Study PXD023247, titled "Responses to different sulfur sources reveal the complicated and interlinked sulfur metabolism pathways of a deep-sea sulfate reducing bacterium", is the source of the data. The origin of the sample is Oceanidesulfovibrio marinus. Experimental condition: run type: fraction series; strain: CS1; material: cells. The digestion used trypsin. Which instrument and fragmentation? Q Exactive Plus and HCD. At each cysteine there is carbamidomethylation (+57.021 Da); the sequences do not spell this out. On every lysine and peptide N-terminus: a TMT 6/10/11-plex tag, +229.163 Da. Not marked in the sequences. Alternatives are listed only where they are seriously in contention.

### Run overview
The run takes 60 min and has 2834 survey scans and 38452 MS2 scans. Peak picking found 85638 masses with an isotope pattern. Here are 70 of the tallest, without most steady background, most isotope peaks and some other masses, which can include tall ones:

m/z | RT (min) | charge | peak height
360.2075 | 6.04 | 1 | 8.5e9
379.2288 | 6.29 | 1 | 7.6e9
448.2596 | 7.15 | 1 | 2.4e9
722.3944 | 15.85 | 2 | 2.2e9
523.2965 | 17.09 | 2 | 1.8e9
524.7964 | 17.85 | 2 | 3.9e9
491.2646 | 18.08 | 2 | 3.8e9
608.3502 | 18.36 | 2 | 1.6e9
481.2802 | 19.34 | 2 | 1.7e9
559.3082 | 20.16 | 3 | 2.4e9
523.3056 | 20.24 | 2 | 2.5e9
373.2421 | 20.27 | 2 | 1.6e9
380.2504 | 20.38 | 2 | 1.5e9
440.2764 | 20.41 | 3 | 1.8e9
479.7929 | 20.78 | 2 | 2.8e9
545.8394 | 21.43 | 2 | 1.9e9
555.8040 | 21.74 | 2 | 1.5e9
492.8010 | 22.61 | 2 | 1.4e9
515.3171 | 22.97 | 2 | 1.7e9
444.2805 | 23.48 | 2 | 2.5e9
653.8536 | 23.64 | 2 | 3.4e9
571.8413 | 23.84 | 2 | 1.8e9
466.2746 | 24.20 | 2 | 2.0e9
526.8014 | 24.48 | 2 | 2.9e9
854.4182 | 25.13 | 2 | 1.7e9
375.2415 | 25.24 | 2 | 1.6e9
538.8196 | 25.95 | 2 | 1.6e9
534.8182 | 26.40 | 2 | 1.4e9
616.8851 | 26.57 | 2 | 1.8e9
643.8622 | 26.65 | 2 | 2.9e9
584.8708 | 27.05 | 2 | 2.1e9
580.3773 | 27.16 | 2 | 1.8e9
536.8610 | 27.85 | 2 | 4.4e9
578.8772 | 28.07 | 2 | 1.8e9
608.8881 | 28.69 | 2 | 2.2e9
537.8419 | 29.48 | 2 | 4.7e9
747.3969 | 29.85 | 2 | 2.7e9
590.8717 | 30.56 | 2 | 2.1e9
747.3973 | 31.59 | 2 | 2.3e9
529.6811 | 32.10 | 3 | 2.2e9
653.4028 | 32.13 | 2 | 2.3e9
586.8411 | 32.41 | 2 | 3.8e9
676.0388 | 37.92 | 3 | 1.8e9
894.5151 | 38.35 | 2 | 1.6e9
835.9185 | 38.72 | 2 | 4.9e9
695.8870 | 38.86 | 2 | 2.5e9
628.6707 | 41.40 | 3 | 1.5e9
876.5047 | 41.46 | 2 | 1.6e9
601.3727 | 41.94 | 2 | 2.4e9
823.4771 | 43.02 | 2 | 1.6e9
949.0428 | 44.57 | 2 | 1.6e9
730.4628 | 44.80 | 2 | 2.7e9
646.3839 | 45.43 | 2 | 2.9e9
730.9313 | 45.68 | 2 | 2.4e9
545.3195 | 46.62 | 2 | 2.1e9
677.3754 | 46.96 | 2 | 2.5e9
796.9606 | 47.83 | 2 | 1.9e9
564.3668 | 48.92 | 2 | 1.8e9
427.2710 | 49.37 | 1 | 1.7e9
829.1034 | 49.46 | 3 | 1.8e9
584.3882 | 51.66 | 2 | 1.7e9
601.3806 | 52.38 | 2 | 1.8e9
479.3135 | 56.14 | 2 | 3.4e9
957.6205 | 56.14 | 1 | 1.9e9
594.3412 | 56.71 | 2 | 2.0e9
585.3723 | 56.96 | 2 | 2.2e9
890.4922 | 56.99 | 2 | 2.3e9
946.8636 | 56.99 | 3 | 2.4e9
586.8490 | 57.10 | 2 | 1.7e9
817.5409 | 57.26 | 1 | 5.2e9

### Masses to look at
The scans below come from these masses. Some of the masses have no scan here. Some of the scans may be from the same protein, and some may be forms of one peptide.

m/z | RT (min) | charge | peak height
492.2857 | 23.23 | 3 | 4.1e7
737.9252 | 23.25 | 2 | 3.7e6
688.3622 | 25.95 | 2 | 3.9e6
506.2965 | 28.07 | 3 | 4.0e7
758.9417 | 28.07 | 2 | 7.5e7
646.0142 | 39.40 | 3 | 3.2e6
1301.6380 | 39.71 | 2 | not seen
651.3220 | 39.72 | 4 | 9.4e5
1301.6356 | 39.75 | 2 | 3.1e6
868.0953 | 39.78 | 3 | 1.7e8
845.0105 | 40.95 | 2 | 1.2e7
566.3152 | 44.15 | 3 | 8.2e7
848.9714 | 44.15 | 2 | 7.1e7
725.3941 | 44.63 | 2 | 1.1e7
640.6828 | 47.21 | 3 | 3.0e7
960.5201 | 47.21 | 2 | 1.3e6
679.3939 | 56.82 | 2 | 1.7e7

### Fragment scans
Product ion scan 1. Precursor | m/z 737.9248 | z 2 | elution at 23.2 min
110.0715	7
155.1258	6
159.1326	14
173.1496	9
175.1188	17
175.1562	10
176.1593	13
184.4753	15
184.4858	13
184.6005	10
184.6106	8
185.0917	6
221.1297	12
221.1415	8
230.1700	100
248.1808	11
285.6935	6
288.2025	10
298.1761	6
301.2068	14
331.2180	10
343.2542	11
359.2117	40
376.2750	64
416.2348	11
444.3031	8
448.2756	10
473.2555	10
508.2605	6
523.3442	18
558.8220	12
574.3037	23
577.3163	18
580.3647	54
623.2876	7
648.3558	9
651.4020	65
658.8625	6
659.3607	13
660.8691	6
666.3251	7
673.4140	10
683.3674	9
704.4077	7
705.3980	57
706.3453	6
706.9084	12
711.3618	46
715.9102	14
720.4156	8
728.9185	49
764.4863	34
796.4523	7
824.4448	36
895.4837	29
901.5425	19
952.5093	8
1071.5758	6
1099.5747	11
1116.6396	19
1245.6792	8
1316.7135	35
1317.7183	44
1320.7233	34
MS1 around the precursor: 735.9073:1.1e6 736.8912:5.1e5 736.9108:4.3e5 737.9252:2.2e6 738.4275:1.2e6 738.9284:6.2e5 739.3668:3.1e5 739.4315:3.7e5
Labelled peaks: 230.1700 -> tag ion; 651.4020 -> y4; 376.2750 -> y1; 580.3647 -> y3; 728.9185 -> parent-H2O^2+; 711.3618 -> b5; 359.2117 -> b1; 824.4448 -> b6; 764.4863 -> y5; 895.4837 -> b7; 574.3037 -> b4; 901.5425 -> y6; 1116.6396 -> y9; 523.3442 -> y2; 558.8220 -> y9^2+; 1099.5747 -> b9; 416.2348 -> b2; 331.2180 -> a1; 473.2555 -> b3; 683.3674 -> a5; 952.5093 -> b8; 796.4523 -> a6; 110.0715 -> imm H; 1071.5758 -> a9
Shortlist: {"EGGTHLAGFK": "secure, 99%"}

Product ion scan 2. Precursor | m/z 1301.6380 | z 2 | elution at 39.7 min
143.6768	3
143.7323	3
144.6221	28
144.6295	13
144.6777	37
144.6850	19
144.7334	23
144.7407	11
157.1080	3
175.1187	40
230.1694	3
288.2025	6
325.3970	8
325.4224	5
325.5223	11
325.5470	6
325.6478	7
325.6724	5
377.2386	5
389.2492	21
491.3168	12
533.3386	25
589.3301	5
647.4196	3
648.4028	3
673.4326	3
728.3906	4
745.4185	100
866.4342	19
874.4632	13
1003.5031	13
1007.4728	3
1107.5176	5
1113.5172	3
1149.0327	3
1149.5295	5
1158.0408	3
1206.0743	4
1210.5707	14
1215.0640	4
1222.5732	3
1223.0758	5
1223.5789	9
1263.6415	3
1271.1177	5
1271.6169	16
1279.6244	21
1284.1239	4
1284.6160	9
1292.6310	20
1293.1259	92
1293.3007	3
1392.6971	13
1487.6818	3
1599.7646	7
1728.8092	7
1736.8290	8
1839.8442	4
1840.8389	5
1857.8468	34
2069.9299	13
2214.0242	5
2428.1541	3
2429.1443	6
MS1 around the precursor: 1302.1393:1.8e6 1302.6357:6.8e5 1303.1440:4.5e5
Labelled peaks: 745.4185 -> b4; 1293.1259 -> parent-NH3^2+; 175.1187 -> y1; 1857.8468 -> y15; 533.3386 -> b2; 389.2492 -> y3; 1292.6310 -> parent-H2O^2+; 866.4342 -> y7; 1210.5707 -> y10; 1003.5031 -> b6; 1392.6971 -> b9; 874.4632 -> b5; 2069.9299 -> y17; 1736.8290 -> b12; 1599.7646 -> y13; 1728.8092 -> y14; 2429.1443 -> b18 13C; 288.2025 -> y2; 1149.5295 -> b17-NH3^2+; 1840.8389 -> y15-H2O 13C; 589.3301 -> y5; 2214.0242 -> b16; 1107.5176 -> b16^2+; 377.2386 -> b1; 1839.8442 -> y15-H2O; 1206.0743 -> b18-NH3^2+; 728.3906 -> b4-NH3; 1158.0408 -> b17^2+; 1113.5172 -> y18^2+; 1007.4728 -> b14^2+; 2428.1541 -> b18; 1149.0327 -> b17-H2O^2+; 157.1080 -> y1-H2O; 230.1694 -> tag ion
Shortlist: {"FRPDEEIFETNEYNAETLR": "secure, 99%"}

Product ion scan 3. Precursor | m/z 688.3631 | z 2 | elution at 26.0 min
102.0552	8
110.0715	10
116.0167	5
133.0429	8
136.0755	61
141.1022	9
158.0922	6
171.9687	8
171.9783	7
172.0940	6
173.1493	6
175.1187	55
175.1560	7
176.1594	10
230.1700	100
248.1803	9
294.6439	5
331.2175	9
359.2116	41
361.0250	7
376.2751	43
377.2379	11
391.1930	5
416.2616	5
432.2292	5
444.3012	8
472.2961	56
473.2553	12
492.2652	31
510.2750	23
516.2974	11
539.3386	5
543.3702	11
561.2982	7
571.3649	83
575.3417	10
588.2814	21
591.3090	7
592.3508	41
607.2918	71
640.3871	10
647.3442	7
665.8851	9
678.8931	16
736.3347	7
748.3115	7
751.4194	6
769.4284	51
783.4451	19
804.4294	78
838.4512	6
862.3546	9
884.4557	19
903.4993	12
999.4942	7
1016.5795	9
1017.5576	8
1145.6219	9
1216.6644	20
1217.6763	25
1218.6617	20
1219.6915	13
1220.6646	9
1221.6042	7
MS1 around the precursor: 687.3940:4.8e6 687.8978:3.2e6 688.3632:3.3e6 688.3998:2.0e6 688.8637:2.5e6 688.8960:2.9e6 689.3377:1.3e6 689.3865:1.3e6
Labelled peaks: 230.1700 -> tag ion; 607.2918 -> b3; 136.0755 -> imm Y; 769.4284 -> y4; 376.2751 -> y1; 492.2652 -> b2; 884.4557 -> y5; 377.2379 -> b1; 640.3871 -> y3; 102.0552 -> imm E; 736.3347 -> b4; 751.4194 -> y4-H2O; 539.3386 -> y2
Shortlist: {"FDN[Deamidated]ETYK": "secure, 99%"}

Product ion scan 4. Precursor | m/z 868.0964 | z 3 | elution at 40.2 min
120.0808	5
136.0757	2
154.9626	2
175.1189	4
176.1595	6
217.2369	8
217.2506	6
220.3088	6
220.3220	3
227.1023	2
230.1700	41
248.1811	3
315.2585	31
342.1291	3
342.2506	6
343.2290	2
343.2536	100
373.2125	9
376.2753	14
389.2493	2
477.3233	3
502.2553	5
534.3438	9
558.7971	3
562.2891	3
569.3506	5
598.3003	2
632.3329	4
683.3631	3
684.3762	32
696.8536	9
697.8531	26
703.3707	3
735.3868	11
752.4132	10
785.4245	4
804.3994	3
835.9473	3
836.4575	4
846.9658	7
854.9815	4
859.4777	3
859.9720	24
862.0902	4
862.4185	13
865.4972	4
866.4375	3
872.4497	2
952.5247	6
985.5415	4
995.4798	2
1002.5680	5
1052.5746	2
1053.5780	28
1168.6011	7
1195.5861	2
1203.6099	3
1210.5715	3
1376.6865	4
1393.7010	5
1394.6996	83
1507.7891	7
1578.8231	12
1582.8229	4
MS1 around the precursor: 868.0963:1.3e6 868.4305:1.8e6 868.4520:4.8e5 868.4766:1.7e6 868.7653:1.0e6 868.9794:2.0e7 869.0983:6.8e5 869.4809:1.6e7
Same neutral mass as scan 2, in a different charge state and at about the same time. The peaks in common include scan 2's y1, y3, y7 and y10.
Labelled peaks: 230.1700 -> tag ion; 862.4185 -> parent-NH3^3+; 373.2125 -> b4^2+; 696.8536 -> b9^2+; 120.0808 -> imm F; 502.2553 -> b6^2+; 175.1189 -> y1; 632.3329 -> b8^2+; 862.0902 -> parent-H2O^3+; 558.7971 -> b7^2+; 703.3707 -> y6; 1210.5715 -> y10; 804.3994 -> b11^2+; 866.4375 -> y7; 389.2493 -> y3; 995.4798 -> y8; 136.0757 -> imm Y
Shortlist: {"FRPDEEIFETNEYNAETLR": "probable, 90%"}

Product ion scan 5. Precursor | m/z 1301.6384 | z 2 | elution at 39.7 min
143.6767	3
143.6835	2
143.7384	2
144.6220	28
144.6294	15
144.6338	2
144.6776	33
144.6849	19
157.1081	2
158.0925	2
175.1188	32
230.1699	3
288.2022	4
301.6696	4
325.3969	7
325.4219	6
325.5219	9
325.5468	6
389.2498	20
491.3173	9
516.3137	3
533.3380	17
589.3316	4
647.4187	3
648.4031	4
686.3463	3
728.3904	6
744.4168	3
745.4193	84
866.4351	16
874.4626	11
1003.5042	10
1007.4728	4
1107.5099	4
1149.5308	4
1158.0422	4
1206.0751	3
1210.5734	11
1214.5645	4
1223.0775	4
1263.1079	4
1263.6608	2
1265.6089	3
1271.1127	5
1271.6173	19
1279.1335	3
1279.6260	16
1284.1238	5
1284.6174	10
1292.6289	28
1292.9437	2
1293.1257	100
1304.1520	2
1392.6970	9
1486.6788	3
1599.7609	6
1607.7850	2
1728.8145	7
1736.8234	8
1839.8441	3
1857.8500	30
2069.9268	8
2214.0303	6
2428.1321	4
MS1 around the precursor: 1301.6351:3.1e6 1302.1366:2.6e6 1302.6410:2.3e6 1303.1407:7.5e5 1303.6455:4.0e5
The same precursor as scan 2 and at about the same time. Recurring here: scan 2's y3, y5, y7, y10, y13, y14, y15 and y17.
Labelled peaks: 1293.1257 -> parent-NH3^2+; 745.4193 -> b4; 175.1188 -> y1; 1857.8500 -> y15; 1292.6289 -> parent-H2O^2+; 389.2498 -> y3; 533.3380 -> b2; 866.4351 -> y7; 1210.5734 -> y10; 874.4626 -> b5; 1003.5042 -> b6; 1392.6970 -> b9; 2069.9268 -> y17; 1736.8234 -> b12; 1728.8145 -> y14; 2214.0303 -> b16; 1599.7609 -> y13; 728.3904 -> b4-NH3; 1107.5099 -> b16^2+; 589.3316 -> y5; 2428.1321 -> b18; 288.2022 -> y2; 1007.4728 -> b14^2+; 1149.5308 -> b17-NH3^2+; 1158.0422 -> b17^2+; 230.1699 -> tag ion; 1486.6788 -> y12; 1206.0751 -> b18-NH3^2+; 516.3137 -> b2-NH3; 1839.8441 -> y15-H2O; 686.3463 -> y6-NH3; 1263.6608 -> b8; 158.0925 -> y1-NH3; 157.1081 -> y1-H2O; 1607.7850 -> b11
Shortlist: {"FRPDEEIFETNEYNAETLR": "secure, 99%"}

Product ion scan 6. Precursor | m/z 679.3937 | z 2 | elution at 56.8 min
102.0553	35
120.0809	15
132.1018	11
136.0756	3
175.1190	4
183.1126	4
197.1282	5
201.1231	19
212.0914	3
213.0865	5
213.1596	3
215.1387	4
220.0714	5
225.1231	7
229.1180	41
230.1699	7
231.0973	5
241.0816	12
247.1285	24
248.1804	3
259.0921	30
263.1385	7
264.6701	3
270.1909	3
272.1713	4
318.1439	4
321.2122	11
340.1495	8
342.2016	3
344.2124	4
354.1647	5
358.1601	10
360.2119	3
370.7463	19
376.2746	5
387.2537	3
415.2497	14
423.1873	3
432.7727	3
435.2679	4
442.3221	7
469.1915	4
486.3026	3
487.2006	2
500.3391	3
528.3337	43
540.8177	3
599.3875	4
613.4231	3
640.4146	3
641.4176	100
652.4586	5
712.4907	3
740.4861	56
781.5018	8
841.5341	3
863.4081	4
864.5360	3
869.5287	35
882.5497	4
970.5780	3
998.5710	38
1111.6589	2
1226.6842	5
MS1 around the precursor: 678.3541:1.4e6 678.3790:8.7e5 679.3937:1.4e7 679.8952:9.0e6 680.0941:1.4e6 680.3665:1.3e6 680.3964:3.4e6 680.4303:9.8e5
Labelled peaks: 641.4176 -> b4; 740.4861 -> b5; 528.3337 -> b3; 229.1180 -> y2-H2O; 998.5710 -> b7; 869.5287 -> b6; 102.0553 -> imm E; 259.0921 -> EE internal; 247.1285 -> y2; 415.2497 -> b2; 241.0816 -> EE-H2O internal; 132.1018 -> y1; 358.1601 -> VEE internal; 340.1495 -> VEE-H2O internal; 230.1699 -> tag ion; 1226.6842 -> b9; 231.0973 -> EE-CO internal; 344.2124 -> b1; 970.5780 -> a7; 712.4907 -> a5; 500.3391 -> a3; 613.4231 -> a4; 342.2016 -> y3-H2O; 360.2119 -> y3; 387.2537 -> a2; 213.1596 -> LV internal; 841.5341 -> a6; 1111.6589 -> b8; 487.2006 -> EELD internal
Shortlist: {"NALLVEELDI": "secure, 99%"}

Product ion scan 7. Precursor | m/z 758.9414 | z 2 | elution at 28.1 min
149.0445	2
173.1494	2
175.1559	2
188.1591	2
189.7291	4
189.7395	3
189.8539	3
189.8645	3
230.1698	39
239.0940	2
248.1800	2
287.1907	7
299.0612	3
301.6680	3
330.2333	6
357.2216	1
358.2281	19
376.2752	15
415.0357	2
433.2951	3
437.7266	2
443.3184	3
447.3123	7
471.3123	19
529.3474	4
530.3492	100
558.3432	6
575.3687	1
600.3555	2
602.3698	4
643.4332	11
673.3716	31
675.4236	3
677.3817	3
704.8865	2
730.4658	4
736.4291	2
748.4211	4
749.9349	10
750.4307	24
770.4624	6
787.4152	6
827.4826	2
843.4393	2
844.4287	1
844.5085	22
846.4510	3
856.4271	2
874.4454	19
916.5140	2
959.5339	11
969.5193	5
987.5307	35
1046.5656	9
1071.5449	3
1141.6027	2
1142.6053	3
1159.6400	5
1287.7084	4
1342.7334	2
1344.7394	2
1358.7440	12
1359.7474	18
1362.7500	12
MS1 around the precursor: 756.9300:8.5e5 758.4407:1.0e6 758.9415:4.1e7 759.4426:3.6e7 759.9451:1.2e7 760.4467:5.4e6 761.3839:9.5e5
Labelled peaks: 530.3492 -> y3; 230.1698 -> tag ion; 987.5307 -> b8; 673.3716 -> b5; 750.4307 -> parent-NH3^2+; 844.5085 -> y6; 358.2281 -> b2; 874.4454 -> b7; 471.3123 -> b3; 376.2752 -> y1; 959.5339 -> y7; 643.4332 -> y4; 749.9349 -> parent-H2O^2+; 1046.5656 -> y8; 287.1907 -> b1; 787.4152 -> b6; 558.3432 -> b4; 330.2333 -> a2; 1159.6400 -> y9; 969.5193 -> b8-H2O; 730.4658 -> y5; 443.3184 -> a3; 846.4510 -> a7; 433.2951 -> y2; 856.4271 -> b7-H2O; 1141.6027 -> b10; 827.4826 -> y6-NH3; 357.2216 -> y5-NH3^2+
Shortlist: {"GALSDNSLPGK": "secure, 99%"}
Looks chimeric with: QLEQDLDAK, 2+, precursor 759.43. Ions: 447.3123 -> y2; 600.3555 -> b3; 675.4236 -> y4; 843.4393 -> b5; 1071.5449 -> b7

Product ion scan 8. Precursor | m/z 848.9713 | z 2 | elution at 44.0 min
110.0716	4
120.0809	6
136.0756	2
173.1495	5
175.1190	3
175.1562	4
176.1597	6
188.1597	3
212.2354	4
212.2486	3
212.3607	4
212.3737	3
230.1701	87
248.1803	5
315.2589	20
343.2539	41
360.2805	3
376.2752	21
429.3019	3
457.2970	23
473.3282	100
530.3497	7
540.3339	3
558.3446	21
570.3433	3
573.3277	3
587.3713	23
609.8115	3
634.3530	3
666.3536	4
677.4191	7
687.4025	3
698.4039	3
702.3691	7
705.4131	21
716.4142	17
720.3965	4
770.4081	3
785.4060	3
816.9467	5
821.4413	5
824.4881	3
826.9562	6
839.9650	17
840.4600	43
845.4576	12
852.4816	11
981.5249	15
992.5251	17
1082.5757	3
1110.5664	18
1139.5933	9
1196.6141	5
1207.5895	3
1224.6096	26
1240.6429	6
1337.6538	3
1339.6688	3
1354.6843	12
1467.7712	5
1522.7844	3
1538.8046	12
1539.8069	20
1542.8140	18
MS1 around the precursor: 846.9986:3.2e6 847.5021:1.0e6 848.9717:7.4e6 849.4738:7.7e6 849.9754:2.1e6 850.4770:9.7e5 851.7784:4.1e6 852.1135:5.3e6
Labelled peaks: 473.3282 -> y2; 230.1701 -> tag ion; 840.4600 -> parent-NH3^2+; 343.2539 -> b1; 1224.6096 -> b8; 457.2970 -> b2; 587.3713 -> y3; 705.4131 -> b4; 376.2752 -> y1; 558.3446 -> b3; 315.2589 -> a1; 1110.5664 -> b7; 992.5251 -> y6; 839.9650 -> parent-H2O^2+; 716.4142 -> y4; 981.5249 -> b6; 1354.6843 -> y9; 845.4576 -> y5; 852.4816 -> b5; 1139.5933 -> y7; 530.3497 -> a3; 677.4191 -> a4; 120.0809 -> imm F; 1240.6429 -> y8; 1196.6141 -> a8; 570.3433 -> y3-NH3; 824.4881 -> a5; 698.4039 -> y4-H2O; 429.3019 -> a2; 1207.5895 -> b8-NH3; 1082.5757 -> a7; 687.4025 -> b4-H2O; 1337.6538 -> y9-NH3; 540.3339 -> b3-H2O
Shortlist: {"LNTFFEENPK": "secure, 99%"}

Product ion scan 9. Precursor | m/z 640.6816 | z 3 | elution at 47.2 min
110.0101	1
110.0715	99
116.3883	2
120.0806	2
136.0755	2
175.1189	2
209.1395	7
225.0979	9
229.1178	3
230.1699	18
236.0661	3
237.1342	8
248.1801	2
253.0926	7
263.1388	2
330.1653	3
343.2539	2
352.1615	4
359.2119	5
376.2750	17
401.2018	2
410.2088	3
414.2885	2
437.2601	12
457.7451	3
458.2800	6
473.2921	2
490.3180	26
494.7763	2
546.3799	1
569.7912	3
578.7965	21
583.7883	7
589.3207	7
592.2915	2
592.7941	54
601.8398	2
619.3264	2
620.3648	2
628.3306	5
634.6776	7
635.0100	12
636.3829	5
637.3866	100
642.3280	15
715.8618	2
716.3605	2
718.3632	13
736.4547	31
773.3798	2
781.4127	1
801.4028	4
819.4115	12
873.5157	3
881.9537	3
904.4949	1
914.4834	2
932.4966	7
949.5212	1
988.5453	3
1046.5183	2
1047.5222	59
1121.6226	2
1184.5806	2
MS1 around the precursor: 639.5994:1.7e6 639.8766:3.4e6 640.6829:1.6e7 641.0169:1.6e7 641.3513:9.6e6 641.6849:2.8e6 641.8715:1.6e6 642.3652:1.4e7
Labelled peaks: 637.3866 -> y3; 110.0715 -> imm H; 1047.5222 -> b7; 592.7941 -> b8^2+; 736.4547 -> y4; 490.3180 -> y2; 230.1699 -> tag ion; 376.2750 -> y1; 642.3280 -> b9^2+; 718.3632 -> b4; 635.0100 -> parent-NH3^3+; 819.4115 -> b5; 437.2601 -> y5^2+; 225.0979 -> DH-CO internal; 237.1342 -> HV internal; 932.4966 -> b6; 634.6776 -> parent-H2O^3+; 209.1395 -> HV-CO internal; 253.0926 -> DH internal; 583.7883 -> b8-H2O^2+; 589.3207 -> b3; 458.2800 -> b2; 359.2119 -> b1; 801.4028 -> b5-H2O; 352.1615 -> DHV internal; 330.1653 -> TLD internal; 873.5157 -> y5; 988.5453 -> y6; 229.1178 -> LD internal; 620.3648 -> y3-NH3; 494.7763 -> y6^2+; 716.3605 -> b10^2+ 13C; 120.0806 -> imm F; 473.2921 -> y2-NH3; 715.8618 -> b10^2+; 914.4834 -> b6-H2O; 601.8398 -> y8^2+; 1184.5806 -> b8; 904.4949 -> a6; 781.4127 -> y11^2+
Shortlist: {"EVMETLDHVFNK": "secure, 99%"}

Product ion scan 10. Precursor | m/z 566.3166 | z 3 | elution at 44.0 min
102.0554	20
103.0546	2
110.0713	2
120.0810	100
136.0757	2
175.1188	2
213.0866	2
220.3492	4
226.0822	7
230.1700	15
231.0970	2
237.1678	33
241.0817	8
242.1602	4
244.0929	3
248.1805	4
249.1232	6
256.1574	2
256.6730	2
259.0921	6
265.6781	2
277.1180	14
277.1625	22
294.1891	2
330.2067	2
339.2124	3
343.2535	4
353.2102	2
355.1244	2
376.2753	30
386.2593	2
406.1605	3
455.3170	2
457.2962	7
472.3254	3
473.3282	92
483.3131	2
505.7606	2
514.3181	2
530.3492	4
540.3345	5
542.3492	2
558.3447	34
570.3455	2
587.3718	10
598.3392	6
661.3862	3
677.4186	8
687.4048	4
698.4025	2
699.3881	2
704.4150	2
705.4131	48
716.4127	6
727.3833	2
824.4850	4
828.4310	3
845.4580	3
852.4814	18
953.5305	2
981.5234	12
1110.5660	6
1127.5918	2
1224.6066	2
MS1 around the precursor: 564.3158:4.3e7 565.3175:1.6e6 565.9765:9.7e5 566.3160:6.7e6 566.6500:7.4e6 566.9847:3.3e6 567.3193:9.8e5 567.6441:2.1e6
Same neutral mass as scan 8, at another charge and at about the same time. Shared peaks include scan 8's b6, b7, b8, y1, y2, y3, y4 and y5.
Labelled peaks: 120.0810 -> imm F; 473.3282 -> y2; 705.4131 -> b4; 558.3447 -> b3; 237.1678 -> y2^2+; 376.2753 -> y1; 102.0554 -> imm E; 852.4814 -> b5; 230.1700 -> tag ion; 277.1180 -> FE internal; 981.5234 -> b6; 587.3718 -> y3; 677.4186 -> a4; 241.0817 -> EE-H2O internal; 226.0822 -> EN-H2O internal; 457.2962 -> b2; 716.4127 -> y4; 1110.5660 -> b7; 249.1232 -> TF internal; 259.0921 -> EE internal; 540.3345 -> b3-H2O; 687.4048 -> b4-H2O; 343.2535 -> b1; 530.3492 -> a3; 824.4850 -> a5; 845.4580 -> y5; 244.0929 -> EN internal; 828.4310 -> y5-NH3; 406.1605 -> FEE internal; 953.5305 -> a6; 699.3881 -> y4-NH3; 698.4025 -> y4-H2O; 231.0970 -> EE-CO internal; 1224.6066 -> b8; 455.3170 -> y2-H2O; 294.1891 -> y3^2+; 570.3455 -> y3-NH3
Shortlist: {"LNTFFEENPK": "secure, 99%"}

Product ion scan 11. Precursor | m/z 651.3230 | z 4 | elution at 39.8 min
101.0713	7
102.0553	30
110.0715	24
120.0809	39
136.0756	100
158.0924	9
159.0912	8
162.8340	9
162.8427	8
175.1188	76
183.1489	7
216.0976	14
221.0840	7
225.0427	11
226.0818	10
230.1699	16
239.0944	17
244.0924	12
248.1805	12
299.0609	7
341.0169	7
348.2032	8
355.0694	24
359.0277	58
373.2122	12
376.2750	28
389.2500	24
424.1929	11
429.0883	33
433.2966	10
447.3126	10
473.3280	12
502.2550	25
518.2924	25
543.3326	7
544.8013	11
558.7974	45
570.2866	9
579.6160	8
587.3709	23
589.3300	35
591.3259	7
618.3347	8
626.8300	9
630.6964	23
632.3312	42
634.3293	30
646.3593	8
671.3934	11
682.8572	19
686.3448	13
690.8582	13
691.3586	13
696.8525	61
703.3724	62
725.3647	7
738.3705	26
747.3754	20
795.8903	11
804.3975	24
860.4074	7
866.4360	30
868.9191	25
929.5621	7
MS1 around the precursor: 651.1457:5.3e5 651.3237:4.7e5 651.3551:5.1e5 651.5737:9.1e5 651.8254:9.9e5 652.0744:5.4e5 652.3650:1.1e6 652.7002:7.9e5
The same neutral mass as scan 5, at another charge and at about the same time. Recurring here: that scan's y1, y3, y5 and y7.
Labelled peaks: 136.0756 -> imm Y; 175.1188 -> y1; 703.3724 -> y6; 696.8525 -> b9^2+; 558.7974 -> b7^2+; 632.3312 -> b8^2+; 120.0809 -> imm F; 589.3300 -> y5; 866.4360 -> y7; 102.0553 -> imm E; 738.3705 -> b10-H2O^2+; 502.2550 -> b6^2+; 868.9191 -> b12^2+; 518.2924 -> y4; 804.3975 -> b11^2+; 389.2500 -> y3; 747.3754 -> b10^2+; 230.1699 -> tag ion; 216.0976 -> TN internal; 686.3448 -> y6-NH3; 373.2122 -> b4^2+; 244.0924 -> NE internal; 795.8903 -> b11-NH3^2+; 226.0818 -> NE-H2O internal; 158.0924 -> y1-NH3; 860.4074 -> b12-NH3^2+
Shortlist: {"FRPDEEIFETNEYNAETLR": "secure, 99%"}

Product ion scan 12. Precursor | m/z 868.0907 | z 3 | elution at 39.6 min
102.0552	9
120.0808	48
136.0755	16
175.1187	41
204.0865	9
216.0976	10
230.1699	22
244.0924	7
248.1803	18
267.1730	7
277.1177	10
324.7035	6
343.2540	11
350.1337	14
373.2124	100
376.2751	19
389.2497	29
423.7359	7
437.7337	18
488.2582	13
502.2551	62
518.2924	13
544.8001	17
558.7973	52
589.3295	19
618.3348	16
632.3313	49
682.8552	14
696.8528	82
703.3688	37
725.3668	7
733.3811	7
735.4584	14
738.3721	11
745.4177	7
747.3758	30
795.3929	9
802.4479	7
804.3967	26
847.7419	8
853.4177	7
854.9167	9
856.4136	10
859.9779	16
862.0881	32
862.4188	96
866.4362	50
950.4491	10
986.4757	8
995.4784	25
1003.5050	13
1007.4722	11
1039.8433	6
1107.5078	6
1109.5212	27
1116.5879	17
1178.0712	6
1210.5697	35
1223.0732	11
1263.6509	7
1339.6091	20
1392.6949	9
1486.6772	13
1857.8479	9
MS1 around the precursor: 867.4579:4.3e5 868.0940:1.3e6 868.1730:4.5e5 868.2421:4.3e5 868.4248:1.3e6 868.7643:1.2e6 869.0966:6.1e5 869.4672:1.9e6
Same neutral mass as scan 2, in a different charge state and at about the same time. Recurring here: scan 2's b14^2+, b16^2+, y1, y3, y5, y7, y10 and y15.
Labelled peaks: 373.2124 -> b4^2+; 862.4188 -> parent-NH3^3+; 696.8528 -> b9^2+; 502.2551 -> b6^2+; 558.7973 -> b7^2+; 866.4362 -> y7; 632.3313 -> b8^2+; 120.0808 -> imm F; 175.1187 -> y1; 703.3688 -> y6; 1210.5697 -> y10; 862.0881 -> parent-H2O^3+; 747.3758 -> b10^2+; 389.2497 -> y3; 1109.5212 -> y9; 804.3967 -> b11^2+; 995.4784 -> y8; 230.1699 -> tag ion; 1339.6091 -> y11; 589.3295 -> y5; 437.7337 -> b5^2+; 1116.5879 -> b7; 136.0755 -> imm Y; 518.2924 -> y4; 1003.5050 -> b6; 1486.6772 -> y12; 1007.4722 -> b14^2+; 738.3721 -> b10-H2O^2+; 277.1177 -> FE internal; 216.0976 -> TN internal; 950.4491 -> b13^2+; 1857.8479 -> y15; 795.3929 -> b11-H2O^2+; 102.0552 -> imm E; 1392.6949 -> b9; 986.4757 -> b6-NH3; 745.4177 -> b4; 1263.6509 -> b8; 267.1730 -> b2^2+; 244.0924 -> NE internal; 1107.5078 -> b16^2+
Shortlist: {"FRPDEEIFETNEYNAETLR": "secure, 99%"}

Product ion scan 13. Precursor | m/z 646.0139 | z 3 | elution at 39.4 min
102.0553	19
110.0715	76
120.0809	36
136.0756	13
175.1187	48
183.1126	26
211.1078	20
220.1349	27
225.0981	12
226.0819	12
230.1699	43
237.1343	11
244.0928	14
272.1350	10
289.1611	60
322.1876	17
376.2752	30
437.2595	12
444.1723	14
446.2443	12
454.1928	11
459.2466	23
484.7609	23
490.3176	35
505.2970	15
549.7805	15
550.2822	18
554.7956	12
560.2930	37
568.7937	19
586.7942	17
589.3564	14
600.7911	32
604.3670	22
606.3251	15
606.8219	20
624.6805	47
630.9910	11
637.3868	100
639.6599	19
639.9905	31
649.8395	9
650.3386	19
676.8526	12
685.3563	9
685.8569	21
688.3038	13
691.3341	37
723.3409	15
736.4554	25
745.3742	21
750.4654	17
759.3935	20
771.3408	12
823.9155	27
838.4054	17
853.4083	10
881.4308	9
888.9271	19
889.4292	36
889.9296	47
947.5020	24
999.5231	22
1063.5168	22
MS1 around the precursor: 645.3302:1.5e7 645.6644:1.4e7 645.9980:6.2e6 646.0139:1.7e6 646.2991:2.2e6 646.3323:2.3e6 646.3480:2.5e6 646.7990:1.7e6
Against scan 9, the neutral mass is about 16.00 Da heavier. Recurring here: that scan's y1, y2, y3, y4 and y5^2+. Shifted by that mass, divided by the ion's charge: that scan's b7 to 1063.5168, b8^2+ to 600.7911.
Labelled peaks: 637.3868 -> y3; 110.0715 -> imm H; 624.6805 -> parent-CH4SO^3+; 230.1699 -> tag ion; 120.0809 -> imm F; 490.3176 -> y2; 600.7911 -> b8^2+; 376.2752 -> y1; 736.4554 -> y4; 999.5231 -> b7-CH4SO; 1063.5168 -> b7; 102.0553 -> imm E; 437.2595 -> y5^2+
Shortlist: {"EVM[Oxidation]ETLDHVFNK": "probable, 90%"}

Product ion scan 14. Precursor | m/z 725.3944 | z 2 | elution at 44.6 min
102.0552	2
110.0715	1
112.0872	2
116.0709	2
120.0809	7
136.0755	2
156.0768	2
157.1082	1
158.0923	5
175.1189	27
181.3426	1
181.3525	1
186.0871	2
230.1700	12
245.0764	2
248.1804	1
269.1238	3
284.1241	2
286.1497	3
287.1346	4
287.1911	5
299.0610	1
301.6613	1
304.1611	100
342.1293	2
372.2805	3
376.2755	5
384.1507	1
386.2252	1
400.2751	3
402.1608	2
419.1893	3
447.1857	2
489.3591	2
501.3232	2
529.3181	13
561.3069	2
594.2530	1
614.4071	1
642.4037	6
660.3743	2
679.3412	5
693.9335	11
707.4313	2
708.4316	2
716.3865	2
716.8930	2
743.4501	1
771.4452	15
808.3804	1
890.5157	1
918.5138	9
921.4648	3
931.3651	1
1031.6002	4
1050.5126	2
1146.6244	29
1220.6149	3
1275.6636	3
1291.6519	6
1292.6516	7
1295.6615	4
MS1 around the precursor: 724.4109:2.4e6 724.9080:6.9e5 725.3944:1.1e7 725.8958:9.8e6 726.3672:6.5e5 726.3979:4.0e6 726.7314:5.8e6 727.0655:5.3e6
Labelled peaks: 304.1611 -> y2; 1146.6244 -> b8; 175.1189 -> y1; 771.4452 -> b5; 529.3181 -> b3; 230.1700 -> tag ion; 918.5138 -> b6; 120.0809 -> imm F; 642.4037 -> b4; 287.1911 -> b1; 679.3412 -> y5; 158.0923 -> y1-NH3; 287.1346 -> y2-NH3; 1031.6002 -> b7; 400.2751 -> b2; 921.4648 -> y7; 372.2805 -> a2; 1275.6636 -> b9; 419.1893 -> y3; 286.1497 -> y2-H2O; 402.1608 -> y3-NH3; 112.0872 -> imm R-NH3; 501.3232 -> a3; 716.8930 -> parent-H2O^2+ 13C; 716.3865 -> parent-H2O^2+; 1050.5126 -> y8; 245.0764 -> DE internal; 102.0552 -> imm E; 743.4501 -> a5; 157.1082 -> y1-H2O; 614.4071 -> a4; 808.3804 -> y6; 890.5157 -> a6
Shortlist: {"GLEIEFIDER": "secure, 99%"}

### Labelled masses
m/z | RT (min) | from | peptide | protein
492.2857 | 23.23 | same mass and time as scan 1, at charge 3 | EGGTHLAGFK | gyrB
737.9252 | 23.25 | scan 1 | EGGTHLAGFK | gyrB
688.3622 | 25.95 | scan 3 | FDN[Deamidated]ETYK | gyrB
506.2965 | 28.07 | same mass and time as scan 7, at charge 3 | GALSDNSLPGK | gyrB
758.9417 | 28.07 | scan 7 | GALSDNSLPGK | gyrB
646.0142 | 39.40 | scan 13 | EVM[Oxidation]ETLDHVFNK | Uncharacterized protein (A0A6P1ZHZ6)
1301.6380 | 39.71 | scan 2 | FRPDEEIFETNEYNAETLR | gyrB
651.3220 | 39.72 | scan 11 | FRPDEEIFETNEYNAETLR | gyrB
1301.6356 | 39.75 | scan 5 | FRPDEEIFETNEYNAETLR | gyrB
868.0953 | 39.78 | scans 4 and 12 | FRPDEEIFETNEYNAETLR | gyrB
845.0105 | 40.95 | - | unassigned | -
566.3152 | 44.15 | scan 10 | LNTFFEENPK | gyrB
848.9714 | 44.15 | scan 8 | LNTFFEENPK | gyrB
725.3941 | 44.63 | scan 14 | GLEIEFIDER | gyrB
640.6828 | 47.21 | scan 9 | EVMETLDHVFNK | Uncharacterized protein (A0A6P1ZHZ6)
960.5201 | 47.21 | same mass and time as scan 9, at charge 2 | EVMETLDHVFNK | Uncharacterized protein (A0A6P1ZHZ6)
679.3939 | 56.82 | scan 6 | NALLVEELDI | gyrB

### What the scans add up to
- Scans 1, 2, 3, 4, 5, 6, 7, 8, 10, 11, 12 and 14: 7 peptides of DNA gyrase subunit B (gyrB, A0A6P1ZNB8). These scans cover residues 106-112, 171-189, 201-210, 277-286, 357-366, 396-406 and 790-799 of its 799 residues.